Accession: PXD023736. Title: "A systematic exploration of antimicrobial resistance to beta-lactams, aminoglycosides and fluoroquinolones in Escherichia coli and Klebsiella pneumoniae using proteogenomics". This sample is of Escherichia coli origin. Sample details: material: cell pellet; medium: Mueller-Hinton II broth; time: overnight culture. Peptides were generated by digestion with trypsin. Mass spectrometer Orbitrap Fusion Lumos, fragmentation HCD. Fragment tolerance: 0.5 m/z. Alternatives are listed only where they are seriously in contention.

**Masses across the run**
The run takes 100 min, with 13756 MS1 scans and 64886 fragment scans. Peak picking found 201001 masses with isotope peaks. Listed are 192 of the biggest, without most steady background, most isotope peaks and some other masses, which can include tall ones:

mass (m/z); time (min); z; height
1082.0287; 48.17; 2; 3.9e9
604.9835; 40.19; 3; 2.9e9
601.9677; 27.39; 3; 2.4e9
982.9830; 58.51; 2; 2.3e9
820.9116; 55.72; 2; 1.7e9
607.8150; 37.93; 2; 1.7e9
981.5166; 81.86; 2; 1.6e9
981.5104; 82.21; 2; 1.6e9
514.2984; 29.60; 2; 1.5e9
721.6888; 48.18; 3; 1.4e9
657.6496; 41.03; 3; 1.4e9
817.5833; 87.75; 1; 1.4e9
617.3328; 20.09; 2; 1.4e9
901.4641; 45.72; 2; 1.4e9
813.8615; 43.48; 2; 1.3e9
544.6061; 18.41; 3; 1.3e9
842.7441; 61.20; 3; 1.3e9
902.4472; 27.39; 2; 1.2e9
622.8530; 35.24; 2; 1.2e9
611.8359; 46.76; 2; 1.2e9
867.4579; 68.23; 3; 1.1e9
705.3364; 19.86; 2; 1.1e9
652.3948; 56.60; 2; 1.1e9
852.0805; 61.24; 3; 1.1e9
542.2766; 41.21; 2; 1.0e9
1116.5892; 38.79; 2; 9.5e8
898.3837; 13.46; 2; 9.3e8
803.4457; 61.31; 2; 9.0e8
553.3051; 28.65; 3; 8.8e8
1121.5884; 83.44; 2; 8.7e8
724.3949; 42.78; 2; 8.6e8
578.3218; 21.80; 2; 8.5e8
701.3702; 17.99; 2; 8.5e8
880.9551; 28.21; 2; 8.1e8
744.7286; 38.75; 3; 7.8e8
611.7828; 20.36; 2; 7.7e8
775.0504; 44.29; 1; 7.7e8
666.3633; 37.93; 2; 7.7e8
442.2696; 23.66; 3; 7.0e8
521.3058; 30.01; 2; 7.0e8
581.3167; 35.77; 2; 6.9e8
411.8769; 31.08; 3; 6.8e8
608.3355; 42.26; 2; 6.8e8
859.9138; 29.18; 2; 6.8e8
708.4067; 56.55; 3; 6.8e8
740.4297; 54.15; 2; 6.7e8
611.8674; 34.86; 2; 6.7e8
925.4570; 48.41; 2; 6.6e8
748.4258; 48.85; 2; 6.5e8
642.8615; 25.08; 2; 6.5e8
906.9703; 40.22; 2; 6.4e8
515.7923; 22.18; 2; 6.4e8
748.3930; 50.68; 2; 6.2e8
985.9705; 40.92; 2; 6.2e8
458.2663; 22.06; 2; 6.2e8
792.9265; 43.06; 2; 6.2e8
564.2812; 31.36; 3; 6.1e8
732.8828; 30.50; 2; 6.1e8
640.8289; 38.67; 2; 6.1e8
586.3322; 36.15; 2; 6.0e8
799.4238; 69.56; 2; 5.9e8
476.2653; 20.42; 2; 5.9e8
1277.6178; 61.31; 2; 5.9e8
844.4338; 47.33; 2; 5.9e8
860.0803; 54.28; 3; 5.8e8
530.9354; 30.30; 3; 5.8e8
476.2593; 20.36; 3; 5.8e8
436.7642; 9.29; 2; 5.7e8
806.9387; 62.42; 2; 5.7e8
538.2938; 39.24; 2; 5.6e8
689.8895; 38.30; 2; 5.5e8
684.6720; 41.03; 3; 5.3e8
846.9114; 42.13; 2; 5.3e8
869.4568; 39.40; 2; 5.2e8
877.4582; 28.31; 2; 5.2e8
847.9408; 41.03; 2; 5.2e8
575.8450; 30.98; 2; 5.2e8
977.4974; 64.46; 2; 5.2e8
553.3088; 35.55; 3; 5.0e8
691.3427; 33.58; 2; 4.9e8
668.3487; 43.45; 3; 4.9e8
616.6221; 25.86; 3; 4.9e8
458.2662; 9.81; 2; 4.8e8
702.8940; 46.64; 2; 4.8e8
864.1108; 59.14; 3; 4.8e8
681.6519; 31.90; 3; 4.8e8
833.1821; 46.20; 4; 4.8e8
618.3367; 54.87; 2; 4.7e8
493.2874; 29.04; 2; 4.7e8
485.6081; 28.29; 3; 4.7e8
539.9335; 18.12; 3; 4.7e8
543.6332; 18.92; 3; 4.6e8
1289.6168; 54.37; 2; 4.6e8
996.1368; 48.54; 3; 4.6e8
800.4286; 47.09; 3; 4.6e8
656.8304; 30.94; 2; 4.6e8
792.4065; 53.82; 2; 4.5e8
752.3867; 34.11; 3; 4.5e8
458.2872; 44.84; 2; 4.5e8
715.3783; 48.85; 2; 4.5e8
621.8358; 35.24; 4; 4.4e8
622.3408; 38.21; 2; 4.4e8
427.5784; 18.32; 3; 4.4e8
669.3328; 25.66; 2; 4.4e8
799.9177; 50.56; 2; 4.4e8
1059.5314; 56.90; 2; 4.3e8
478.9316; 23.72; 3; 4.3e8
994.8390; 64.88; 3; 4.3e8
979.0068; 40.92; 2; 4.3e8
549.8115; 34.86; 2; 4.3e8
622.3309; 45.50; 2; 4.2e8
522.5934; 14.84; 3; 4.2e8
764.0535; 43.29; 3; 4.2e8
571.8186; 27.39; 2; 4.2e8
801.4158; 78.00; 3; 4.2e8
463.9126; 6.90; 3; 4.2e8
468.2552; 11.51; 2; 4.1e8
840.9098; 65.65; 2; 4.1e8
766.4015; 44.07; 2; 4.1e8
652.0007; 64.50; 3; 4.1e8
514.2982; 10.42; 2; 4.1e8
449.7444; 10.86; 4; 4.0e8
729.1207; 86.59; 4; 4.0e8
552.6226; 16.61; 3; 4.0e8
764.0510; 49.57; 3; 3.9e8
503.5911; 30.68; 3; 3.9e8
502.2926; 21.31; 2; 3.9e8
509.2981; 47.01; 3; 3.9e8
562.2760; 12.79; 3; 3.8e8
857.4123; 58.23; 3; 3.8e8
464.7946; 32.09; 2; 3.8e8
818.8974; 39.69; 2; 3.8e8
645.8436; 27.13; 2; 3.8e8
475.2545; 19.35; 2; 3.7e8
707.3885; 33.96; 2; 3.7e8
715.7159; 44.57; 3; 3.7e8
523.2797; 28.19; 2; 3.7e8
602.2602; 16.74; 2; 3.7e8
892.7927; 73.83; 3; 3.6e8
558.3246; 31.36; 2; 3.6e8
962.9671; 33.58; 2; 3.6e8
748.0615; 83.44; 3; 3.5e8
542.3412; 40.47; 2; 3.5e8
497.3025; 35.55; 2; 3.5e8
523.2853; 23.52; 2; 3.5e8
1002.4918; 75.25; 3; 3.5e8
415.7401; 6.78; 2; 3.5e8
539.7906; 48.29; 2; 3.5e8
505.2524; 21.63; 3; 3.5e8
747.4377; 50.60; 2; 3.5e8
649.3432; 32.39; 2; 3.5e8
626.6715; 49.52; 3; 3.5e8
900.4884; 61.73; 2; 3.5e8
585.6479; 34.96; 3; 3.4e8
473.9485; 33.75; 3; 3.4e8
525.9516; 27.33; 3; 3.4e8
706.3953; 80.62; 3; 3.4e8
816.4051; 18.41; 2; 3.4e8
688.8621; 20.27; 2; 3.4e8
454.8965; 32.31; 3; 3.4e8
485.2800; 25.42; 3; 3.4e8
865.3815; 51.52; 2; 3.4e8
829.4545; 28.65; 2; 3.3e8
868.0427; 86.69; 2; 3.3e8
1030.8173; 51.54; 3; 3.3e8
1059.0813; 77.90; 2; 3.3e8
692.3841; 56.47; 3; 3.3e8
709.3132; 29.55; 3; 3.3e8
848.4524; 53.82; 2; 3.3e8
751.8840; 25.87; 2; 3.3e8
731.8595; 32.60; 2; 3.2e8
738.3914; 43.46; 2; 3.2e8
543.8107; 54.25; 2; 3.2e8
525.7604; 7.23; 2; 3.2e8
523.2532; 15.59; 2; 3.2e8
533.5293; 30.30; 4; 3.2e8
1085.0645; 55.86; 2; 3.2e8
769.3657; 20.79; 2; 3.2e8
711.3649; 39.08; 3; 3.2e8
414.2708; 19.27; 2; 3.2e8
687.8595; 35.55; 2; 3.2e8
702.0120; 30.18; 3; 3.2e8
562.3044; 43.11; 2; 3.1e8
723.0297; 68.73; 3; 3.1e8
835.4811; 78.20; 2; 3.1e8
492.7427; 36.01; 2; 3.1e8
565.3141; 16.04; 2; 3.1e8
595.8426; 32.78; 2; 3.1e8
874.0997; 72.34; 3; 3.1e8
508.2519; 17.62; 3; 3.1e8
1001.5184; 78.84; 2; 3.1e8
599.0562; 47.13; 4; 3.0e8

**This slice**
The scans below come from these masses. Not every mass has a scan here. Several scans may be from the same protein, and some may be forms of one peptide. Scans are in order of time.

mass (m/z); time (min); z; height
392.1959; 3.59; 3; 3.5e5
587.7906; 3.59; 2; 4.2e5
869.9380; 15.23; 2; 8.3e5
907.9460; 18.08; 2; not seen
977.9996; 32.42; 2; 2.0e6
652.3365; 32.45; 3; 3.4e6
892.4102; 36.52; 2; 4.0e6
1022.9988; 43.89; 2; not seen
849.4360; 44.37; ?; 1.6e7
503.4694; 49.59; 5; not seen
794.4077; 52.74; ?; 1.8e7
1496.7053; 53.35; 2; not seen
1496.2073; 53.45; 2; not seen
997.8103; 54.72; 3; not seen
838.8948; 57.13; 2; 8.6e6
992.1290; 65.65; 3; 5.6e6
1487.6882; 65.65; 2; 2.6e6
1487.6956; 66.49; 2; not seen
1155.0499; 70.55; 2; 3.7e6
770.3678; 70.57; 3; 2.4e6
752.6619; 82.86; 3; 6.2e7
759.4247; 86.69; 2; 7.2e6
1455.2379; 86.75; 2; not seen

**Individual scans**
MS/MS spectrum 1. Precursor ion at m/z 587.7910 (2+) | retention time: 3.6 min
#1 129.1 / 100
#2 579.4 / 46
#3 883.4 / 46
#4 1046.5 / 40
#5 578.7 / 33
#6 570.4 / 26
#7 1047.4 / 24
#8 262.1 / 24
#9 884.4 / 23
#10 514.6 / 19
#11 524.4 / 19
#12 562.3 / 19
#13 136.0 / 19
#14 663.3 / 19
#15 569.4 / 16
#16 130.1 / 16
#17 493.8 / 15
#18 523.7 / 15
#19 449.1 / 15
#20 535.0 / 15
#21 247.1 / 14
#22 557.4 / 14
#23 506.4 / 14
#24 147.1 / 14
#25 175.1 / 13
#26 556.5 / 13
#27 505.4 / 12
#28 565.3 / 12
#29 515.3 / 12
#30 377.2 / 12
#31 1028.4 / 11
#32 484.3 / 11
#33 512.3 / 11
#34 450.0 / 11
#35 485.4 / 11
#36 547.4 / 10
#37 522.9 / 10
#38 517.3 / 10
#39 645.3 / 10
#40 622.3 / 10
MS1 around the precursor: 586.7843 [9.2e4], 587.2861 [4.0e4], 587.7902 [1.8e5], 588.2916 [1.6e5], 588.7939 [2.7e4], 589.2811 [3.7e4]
Interpreted peaks: y1-18 129.1, imm(Y) 136.0, y1 147.1, y2 262.1, y3 377.2, a4 484.3, y4 505.4, b4 512.3, y9^2 523.7, y5 562.3, p-18^2 578.7, y6 663.3, y8 883.4, y8 iso1 884.4, b9 1028.4, y9 1046.5, y9 iso1 1047.4
Leading candidate: KYGYTGKDDK, probability 99%

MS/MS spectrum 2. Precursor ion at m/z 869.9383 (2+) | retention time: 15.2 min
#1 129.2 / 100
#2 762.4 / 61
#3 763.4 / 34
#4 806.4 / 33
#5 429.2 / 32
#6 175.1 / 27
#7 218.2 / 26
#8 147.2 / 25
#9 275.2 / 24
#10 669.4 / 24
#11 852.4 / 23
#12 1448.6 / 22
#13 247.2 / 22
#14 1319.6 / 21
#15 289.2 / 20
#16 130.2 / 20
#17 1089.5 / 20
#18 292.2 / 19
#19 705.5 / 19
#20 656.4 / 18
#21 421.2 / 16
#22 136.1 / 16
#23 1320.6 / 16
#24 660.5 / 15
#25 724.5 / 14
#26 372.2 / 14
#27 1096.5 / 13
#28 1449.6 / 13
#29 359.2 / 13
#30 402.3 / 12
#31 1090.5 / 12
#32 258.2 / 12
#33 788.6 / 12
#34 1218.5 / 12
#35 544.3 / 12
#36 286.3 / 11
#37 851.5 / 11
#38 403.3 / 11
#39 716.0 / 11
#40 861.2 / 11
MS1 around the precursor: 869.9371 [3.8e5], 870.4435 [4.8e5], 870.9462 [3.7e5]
Interpreted peaks: y1-18 129.2, y1 147.2, y2 218.2, y3 289.2, b3 359.2, y4 402.3, b11^2 669.4, b6-18 762.4, b6-18 iso1 763.4, p-18^2 861.2, y10 1096.5, b11-18 1319.6
Leading candidate: APW[Trp->Kynurenin]FHHQEGKDIAAK, probability 40%

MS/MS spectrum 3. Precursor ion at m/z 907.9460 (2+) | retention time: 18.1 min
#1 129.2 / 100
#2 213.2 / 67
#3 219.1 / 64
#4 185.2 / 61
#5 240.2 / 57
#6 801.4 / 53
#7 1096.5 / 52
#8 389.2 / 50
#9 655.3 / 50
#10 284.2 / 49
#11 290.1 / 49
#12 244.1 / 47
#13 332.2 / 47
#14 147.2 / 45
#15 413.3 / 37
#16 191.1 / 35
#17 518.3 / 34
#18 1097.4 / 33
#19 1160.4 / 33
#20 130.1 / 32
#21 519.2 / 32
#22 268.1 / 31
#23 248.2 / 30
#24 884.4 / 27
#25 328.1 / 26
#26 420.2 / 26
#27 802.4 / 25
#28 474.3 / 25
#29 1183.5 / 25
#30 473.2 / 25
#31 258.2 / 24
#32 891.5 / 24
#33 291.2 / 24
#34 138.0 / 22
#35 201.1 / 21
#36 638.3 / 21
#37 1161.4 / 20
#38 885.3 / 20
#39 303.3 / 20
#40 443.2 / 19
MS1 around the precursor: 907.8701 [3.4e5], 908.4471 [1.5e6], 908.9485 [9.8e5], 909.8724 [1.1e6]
Interpreted peaks: y1-18 129.2, y1 147.2, a2 185.2, b2 213.2, y2-18 258.2, b3 284.2, y3 389.2, b4 413.3, y4 518.3, b6-17 638.3, b6 655.3, y7 801.4, y7 iso1 802.4, y10 1160.4, y10 iso1 1161.4
Leading candidate: LVAEKNPDM[Oxidation]PADELEK, probability 99%

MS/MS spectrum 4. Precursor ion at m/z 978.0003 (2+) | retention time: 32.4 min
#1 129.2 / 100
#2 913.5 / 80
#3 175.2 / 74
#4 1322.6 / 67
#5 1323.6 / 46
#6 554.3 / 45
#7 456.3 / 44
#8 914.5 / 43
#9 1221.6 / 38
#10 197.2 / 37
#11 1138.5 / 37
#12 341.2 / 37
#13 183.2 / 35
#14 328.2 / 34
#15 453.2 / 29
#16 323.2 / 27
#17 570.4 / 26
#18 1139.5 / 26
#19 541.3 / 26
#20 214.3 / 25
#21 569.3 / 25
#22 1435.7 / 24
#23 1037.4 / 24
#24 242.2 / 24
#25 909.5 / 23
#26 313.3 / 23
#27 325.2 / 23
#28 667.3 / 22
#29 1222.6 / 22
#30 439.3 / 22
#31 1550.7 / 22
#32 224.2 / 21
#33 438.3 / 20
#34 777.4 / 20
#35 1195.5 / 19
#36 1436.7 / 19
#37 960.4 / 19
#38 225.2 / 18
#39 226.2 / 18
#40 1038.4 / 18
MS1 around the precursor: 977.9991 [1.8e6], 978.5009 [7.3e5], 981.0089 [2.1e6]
Interpreted peaks: y1 175.2, a2 214.3, b2-18 224.2, b2 242.2, a3 313.3, b3-18 323.2, b3 341.2, b4-18 438.3, b4-17 439.3, y3 453.2, b4 456.3, a5 541.3, y4 554.3, b5 569.3, y5 667.3, y6-18 777.4, y7 909.5, y8 1037.4, y8 iso1 1038.4, y9 1138.5, y9 iso1 1139.5
Leading candidate: KLVDITM[Oxidation]TQNQITYDR, probability 99%

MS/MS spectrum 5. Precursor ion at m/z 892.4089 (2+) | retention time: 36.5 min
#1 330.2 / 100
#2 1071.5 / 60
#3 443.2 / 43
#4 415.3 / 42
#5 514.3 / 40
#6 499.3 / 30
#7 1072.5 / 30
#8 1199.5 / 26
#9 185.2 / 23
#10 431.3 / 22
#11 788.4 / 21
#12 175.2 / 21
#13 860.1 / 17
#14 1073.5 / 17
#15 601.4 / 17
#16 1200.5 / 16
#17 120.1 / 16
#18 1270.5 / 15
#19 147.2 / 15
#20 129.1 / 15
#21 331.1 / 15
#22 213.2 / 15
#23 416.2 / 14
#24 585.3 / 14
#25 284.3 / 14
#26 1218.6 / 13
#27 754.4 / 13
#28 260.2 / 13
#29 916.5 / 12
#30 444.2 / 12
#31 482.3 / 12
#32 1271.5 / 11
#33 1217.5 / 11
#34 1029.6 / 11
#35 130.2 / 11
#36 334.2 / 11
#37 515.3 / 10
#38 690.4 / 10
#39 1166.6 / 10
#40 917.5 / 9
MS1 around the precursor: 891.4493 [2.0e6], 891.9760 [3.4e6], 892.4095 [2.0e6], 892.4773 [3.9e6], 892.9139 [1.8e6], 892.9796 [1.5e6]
Interpreted peaks: y1 175.2, b3 330.2, a4 415.3, b4 443.2, b4 iso1 444.2, y4-17 482.3, y4 499.3, b5 514.3, b5 iso1 515.3, b6 585.3, y6 788.4, y9 1071.5, y9 iso1 1072.5, y11 1199.5, y11 iso1 1200.5, y12 1270.5, y12 iso1 1271.5
Leading candidate: [Gln->pyro-Glu]-QAM[Oxidation]IAAGAPADC[Carbamidomethyl]EPQVR, probability 99%

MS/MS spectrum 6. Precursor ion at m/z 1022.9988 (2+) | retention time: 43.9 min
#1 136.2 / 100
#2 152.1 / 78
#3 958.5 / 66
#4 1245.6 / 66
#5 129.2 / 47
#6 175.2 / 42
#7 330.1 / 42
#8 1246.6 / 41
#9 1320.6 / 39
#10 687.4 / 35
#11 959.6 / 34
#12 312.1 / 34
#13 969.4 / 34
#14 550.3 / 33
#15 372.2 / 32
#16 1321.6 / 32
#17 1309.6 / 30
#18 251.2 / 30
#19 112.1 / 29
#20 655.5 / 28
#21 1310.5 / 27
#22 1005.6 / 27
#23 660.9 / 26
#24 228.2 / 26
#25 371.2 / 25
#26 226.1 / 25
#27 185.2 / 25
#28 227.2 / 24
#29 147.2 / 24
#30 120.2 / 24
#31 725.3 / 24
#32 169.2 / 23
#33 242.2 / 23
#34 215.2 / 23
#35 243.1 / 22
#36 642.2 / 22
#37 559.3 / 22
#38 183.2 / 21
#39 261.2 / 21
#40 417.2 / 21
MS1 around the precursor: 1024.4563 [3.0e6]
Interpreted peaks: imm(F) 120.2, imm(Y) 136.2, y1 175.2, b3 228.2, b6 559.3, y13^2 687.4, y7 725.3, b10-18 969.4, b13 1320.6, b13 iso1 1321.6
Leading candidate: VAGFSPIPAM[Oxidation]SM[Oxidation]VSYAAGTR, probability 90%

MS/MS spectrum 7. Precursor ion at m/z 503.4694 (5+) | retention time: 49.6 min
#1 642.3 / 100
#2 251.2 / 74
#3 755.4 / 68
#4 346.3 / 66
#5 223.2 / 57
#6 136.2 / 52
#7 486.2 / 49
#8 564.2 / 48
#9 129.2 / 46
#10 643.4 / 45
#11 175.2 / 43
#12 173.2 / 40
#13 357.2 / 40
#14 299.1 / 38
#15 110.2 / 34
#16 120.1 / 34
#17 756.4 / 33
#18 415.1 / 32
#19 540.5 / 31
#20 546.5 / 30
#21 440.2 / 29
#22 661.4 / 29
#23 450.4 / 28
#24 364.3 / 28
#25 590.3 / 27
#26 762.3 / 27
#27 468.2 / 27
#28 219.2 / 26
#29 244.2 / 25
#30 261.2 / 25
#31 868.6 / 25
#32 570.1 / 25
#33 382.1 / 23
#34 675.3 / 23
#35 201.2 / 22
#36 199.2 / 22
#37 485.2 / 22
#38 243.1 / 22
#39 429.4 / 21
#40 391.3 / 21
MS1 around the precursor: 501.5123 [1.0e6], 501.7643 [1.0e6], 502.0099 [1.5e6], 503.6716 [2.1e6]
Interpreted peaks: imm(H) 110.2, a1 120.1, y1 175.2, a2 219.2, y8^2 450.4, y4-18 485.2, y15^3 546.5, y16^3 570.1, y5 590.3, y6 661.4, y12^2 675.3, y7 762.3
Leading candidate: M[Oxidation]VSLTGSIATGEHIISHTASSIKR at M+1, probability 90%

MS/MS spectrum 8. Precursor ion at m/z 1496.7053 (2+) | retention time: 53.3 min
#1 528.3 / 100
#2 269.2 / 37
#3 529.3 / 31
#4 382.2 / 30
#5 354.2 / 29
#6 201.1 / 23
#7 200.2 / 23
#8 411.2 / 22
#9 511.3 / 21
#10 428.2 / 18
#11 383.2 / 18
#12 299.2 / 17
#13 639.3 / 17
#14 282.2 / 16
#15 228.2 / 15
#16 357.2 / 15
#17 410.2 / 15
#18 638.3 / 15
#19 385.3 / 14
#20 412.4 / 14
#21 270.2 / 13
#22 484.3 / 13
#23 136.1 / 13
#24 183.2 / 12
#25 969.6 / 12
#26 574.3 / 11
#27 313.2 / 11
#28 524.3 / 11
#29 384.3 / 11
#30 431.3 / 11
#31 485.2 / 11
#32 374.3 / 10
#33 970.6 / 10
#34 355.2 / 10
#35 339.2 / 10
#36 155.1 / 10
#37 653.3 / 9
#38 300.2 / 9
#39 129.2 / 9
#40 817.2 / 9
Interpreted peaks: y1-18 129.2, imm(Y) 136.1, a2 200.2, b2 228.2, b3-17 282.2, b3 299.2, y3-17 357.2, y3 374.3, b4-18 410.2, b4-17 411.2, b4 428.2, y4 431.3, y5-17 511.3, y5 528.3, y5 iso1 529.3, b5-17 574.3, y6-18 638.3, y6-17 639.3, b8-17 817.2
Leading candidate: QVAEYADGIGPDYHM[Oxidation]LIEETSQPGNIK at M+1, probability 60%

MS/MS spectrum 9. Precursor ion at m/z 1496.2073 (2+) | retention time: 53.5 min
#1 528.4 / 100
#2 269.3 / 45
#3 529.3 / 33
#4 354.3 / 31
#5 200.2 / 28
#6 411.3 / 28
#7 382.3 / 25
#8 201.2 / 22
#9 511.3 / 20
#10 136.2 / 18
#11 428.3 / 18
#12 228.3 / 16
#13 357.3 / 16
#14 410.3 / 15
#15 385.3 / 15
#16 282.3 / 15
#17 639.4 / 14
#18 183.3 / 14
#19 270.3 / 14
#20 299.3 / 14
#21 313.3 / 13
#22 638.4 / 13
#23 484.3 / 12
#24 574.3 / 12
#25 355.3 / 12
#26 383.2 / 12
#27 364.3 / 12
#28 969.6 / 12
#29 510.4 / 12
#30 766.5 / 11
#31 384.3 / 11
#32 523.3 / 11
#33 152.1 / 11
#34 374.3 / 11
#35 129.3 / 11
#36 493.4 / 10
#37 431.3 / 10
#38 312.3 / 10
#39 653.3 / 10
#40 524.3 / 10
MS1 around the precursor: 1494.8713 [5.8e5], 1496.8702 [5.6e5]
Interpreted peaks: y1-18 129.3, imm(Y) 136.2, a2 200.2, b2 228.3, b3-17 282.3, b3 299.3, y3-17 357.3, y3 374.3, b4-18 410.3, b4-17 411.3, b4 428.3, y4 431.3, y5-18 510.4, y5-17 511.3, y5 528.4, y5 iso1 529.3, b5-17 574.3, y6-18 638.4, y6-17 639.4
Leading candidate: QVAEYADGIGPDYHM[Oxidation]LIEETSQPGNIK, probability 60%

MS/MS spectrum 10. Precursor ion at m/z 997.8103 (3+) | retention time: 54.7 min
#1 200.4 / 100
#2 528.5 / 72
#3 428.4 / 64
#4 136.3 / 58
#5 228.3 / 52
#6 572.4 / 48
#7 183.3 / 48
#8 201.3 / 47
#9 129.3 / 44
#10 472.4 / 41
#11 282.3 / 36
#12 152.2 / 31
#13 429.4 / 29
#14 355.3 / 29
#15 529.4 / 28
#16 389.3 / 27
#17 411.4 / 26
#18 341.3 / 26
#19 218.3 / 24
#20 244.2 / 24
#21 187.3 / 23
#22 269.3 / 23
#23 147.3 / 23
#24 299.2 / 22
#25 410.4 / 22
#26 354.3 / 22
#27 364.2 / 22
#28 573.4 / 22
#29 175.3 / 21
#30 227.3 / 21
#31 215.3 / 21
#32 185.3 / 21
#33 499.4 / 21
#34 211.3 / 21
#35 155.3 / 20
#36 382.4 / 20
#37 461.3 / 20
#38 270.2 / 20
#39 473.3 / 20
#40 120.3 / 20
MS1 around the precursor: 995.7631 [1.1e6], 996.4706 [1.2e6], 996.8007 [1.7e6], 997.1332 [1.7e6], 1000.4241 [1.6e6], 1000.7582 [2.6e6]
Interpreted peaks: y1-18 129.3, imm(Y) 136.3, y1 147.3, a2 200.4, b2 228.3, b3-17 282.3, b3 299.2, b4-18 410.4, b4 428.4, y5 528.5, y5 iso1 529.4
Leading candidate: QVAEYADGIGPDYHM[Oxidation]LIEETSQPGNIK, probability 60%

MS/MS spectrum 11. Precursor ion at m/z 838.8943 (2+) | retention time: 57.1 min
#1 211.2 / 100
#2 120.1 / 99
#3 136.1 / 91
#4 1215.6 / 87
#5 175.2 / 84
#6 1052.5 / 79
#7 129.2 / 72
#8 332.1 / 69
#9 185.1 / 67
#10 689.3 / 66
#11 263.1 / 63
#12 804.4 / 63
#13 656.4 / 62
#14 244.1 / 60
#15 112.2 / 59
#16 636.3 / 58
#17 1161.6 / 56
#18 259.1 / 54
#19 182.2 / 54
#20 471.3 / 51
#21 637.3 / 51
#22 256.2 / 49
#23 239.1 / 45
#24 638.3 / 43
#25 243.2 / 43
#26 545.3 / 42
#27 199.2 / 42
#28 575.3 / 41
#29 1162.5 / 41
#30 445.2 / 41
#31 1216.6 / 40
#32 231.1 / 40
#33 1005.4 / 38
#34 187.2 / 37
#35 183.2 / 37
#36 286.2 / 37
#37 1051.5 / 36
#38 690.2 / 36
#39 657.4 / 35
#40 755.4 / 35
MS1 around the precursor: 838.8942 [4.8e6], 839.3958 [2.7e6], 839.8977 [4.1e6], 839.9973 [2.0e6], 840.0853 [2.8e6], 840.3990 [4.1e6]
Interpreted peaks: imm(Y) 136.1, y1 175.2, y2-18 256.2, b2 263.1, b3-18 332.1, b4-18 445.2, y9 1051.5
Leading candidate: DM[Oxidation]SLYGLEDYTVVR, probability 90%

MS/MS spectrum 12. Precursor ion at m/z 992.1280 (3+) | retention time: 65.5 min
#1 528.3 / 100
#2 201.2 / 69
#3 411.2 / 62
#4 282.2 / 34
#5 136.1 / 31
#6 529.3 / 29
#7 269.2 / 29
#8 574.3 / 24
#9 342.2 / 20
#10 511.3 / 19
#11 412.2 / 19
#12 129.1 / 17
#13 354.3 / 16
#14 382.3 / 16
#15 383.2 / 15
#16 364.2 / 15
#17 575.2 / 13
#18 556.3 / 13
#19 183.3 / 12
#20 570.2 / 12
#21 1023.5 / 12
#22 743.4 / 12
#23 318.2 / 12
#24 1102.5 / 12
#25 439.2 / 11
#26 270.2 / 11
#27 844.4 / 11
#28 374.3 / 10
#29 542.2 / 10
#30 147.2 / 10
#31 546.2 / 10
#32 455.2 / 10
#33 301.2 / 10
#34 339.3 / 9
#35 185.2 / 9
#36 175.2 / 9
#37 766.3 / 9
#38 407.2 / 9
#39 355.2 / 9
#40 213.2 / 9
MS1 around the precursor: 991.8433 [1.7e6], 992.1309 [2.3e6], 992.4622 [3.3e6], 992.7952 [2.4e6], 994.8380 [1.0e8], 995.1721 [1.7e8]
Interpreted peaks: y1-18 129.1, imm(Y) 136.1, y1 147.2, b3 282.2, y3 374.3, b4 411.2, b4 iso1 412.2, y5-17 511.3, y5 528.3, y5 iso1 529.3, a5 546.2, b5-18 556.3, b5 574.3, y7 743.4, y8 844.4, y18^2 1023.5, y10 1102.5
Leading candidate: [Gln->pyro-Glu]-QVAEYADGIGPDYHM[Oxidation]LIEETSQPGNIK, probability 90%

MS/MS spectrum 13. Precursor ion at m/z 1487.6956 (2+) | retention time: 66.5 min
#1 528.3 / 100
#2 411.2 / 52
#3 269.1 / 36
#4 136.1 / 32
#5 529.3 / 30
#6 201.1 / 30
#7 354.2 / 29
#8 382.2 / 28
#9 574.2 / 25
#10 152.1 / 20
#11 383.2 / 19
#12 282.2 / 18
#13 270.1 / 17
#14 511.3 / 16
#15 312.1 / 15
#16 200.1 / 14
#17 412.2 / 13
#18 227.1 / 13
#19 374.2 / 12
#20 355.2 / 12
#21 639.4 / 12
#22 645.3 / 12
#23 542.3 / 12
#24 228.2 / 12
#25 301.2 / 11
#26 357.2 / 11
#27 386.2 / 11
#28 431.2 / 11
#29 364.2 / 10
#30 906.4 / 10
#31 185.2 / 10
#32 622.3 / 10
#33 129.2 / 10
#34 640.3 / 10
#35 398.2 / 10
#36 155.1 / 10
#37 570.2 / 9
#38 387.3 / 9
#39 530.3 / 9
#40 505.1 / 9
The same neutral mass as scan 12, in a different charge state. The peaks in common include scan 12's b3, b4, b5, y3 and y5.
Interpreted peaks: y1-18 129.2, imm(Y) 136.1, b3 282.2, y3-17 357.2, y3 374.2, b4 411.2, b4 iso1 412.2, y4 431.2, y5-17 511.3, y5 528.3, y5 iso1 529.3, b5 574.2, y6-17 639.4, b6 645.3
Leading candidate: [Gln->pyro-Glu]-QVAEYADGIGPDYHM[Oxidation]LIEETSQPGNIK, probability 90%

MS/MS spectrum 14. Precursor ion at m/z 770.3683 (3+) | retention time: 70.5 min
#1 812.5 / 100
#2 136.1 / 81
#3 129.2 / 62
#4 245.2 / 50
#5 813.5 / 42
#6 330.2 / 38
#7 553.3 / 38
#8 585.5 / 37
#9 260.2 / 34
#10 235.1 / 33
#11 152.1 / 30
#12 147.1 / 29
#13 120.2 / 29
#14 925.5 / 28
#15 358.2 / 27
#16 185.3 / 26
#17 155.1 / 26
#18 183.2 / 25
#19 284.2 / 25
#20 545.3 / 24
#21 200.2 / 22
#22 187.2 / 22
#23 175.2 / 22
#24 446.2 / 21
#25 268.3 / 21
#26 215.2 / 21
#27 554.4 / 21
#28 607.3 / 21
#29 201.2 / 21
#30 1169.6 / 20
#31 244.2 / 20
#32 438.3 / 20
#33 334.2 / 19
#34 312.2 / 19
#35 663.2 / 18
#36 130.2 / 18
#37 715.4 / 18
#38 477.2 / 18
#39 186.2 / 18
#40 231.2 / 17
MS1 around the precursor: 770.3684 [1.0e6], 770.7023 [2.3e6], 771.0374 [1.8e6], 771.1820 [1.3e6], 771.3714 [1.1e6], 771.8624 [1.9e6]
Interpreted peaks: y1-18 129.2, imm(Y) 136.1, y1 147.1, b2 231.2, y2 260.2, b3-18 312.2, b3 330.2, y3-17 or y7^2 358.2, y4 446.2, b4 477.2, y5 545.3, y11^2 585.5, b6 663.2, y7 715.4, y8 812.5, y8 iso1 813.5, y9 925.5, y11 1169.6
Leading candidate: DDVM[Oxidation]GESLYNPM[Oxidation]LPGIVADLK, probability 90%

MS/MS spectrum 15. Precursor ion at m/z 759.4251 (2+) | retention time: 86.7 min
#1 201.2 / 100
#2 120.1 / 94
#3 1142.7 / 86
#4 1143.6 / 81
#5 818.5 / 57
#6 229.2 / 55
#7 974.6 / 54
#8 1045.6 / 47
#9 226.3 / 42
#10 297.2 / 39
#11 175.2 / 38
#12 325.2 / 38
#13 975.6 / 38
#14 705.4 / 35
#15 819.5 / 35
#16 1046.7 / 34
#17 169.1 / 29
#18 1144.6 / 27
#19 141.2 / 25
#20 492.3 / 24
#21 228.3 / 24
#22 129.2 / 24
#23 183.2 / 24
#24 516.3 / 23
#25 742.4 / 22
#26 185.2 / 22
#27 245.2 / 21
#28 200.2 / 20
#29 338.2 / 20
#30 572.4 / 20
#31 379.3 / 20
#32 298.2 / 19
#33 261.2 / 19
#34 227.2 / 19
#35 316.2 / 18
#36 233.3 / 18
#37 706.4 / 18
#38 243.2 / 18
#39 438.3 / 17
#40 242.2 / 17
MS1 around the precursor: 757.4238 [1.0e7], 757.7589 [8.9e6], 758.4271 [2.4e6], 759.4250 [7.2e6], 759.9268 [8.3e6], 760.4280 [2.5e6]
Interpreted peaks: imm(F) 120.1, y1 175.2, a2 201.2, b2 229.2, y3 379.3, y4 492.3, a5 516.3, y6 705.4, y6 iso1 706.4, y7 818.5, y7 iso1 819.5, y9 974.6, y9 iso1 975.6, y10 1045.6, y10 iso1 1046.7, y11 1142.7
Leading candidate: DIFPAGVINVLFGR, probability 99%

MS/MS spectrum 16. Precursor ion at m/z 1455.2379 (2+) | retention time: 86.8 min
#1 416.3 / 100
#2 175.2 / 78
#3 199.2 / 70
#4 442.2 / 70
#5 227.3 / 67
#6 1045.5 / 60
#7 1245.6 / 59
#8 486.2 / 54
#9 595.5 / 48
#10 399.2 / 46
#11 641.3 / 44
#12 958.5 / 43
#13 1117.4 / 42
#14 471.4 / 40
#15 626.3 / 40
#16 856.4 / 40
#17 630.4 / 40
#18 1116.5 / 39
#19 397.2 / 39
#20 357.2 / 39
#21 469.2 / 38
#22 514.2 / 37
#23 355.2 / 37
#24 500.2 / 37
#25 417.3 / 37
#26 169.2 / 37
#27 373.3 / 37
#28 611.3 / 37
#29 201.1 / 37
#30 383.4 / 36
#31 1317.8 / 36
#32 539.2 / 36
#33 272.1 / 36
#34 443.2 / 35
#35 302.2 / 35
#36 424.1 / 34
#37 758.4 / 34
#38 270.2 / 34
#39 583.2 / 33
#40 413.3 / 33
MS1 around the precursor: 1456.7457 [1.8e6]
Interpreted peaks: y1 175.2, y4 416.3, y4 iso1 417.3, y6 630.4, y7 758.4, y9 958.5, y10 1045.5, y11 1116.5, y12 1245.6
Leading candidate: [Gln->pyro-Glu]-QPVYNPATGDVLLEIAEASAEQVDAAVR, probability 90%

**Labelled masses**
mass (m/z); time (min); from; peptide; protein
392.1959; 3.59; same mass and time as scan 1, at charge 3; KYGYTGKDDK; glpQ
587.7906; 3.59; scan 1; KYGYTGKDDK; glpQ
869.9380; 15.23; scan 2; APW[Trp->Kynurenin]FHHQEGKDIAAK (only a guess); glpQ, if the peptide is right
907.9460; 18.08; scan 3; LVAEKNPDM[Oxidation]PADELEK; argS
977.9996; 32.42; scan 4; KLVDITM[Oxidation]TQNQITYDR; argS
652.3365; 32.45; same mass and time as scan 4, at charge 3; KLVDITM[Oxidation]TQNQITYDR; argS
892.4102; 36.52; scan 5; [Gln->pyro-Glu]-QAM[Oxidation]IAAGAPADC[Carbamidomethyl]EPQVR; argS
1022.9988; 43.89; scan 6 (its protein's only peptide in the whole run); VAGFSPIPAM[Oxidation]SM[Oxidation]VSYAAGTR; narZ (rests on one peptide)
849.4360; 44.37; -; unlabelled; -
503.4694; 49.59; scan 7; M[Oxidation]VSLTGSIATGEHIISHTASSIKR at M+1; patD
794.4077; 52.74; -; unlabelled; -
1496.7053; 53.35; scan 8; QVAEYADGIGPDYHM[Oxidation]LIEETSQPGNIK at M+1 (uncertain); glpQ, if the peptide is right
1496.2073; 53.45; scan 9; QVAEYADGIGPDYHM[Oxidation]LIEETSQPGNIK (uncertain); glpQ, if the peptide is right
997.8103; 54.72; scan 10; QVAEYADGIGPDYHM[Oxidation]LIEETSQPGNIK (uncertain); glpQ, if the peptide is right
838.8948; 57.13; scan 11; DM[Oxidation]SLYGLEDYTVVR; patD
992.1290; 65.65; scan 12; [Gln->pyro-Glu]-QVAEYADGIGPDYHM[Oxidation]LIEETSQPGNIK; glpQ
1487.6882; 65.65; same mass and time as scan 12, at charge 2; [Gln->pyro-Glu]-QVAEYADGIGPDYHM[Oxidation]LIEETSQPGNIK; glpQ
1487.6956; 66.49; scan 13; [Gln->pyro-Glu]-QVAEYADGIGPDYHM[Oxidation]LIEETSQPGNIK; glpQ
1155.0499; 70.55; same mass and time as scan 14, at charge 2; DDVM[Oxidation]GESLYNPM[Oxidation]LPGIVADLK; argS
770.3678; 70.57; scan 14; DDVM[Oxidation]GESLYNPM[Oxidation]LPGIVADLK; argS
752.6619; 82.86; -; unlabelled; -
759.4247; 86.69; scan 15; DIFPAGVINVLFGR; a variant or close relative of patD
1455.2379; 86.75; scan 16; [Gln->pyro-Glu]-QPVYNPATGDVLLEIAEASAEQVDAAVR; patD

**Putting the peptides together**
- Scans 1, 12 and 13: 2 peptides of Glycerophosphodiester phosphodiesterase, periplasmic (glpQ, P09394). These scans cover residues 195-204 and 269-295 of its 358 residues. Scans 2, 8, 9 and 10 may belong here too.
- Scans 3, 4, 5 and 14: 4 peptides of Arginine--tRNA ligase (argS, Q8XCH2). These scans cover residues 13-29, 230-245, 253-273 and 404-419 of its 577 residues.
- Scans 7, 11, 15 and 16: 4 peptides of Gamma-aminobutyraldehyde dehydrogenase (patD, P77674) or of its close relatives.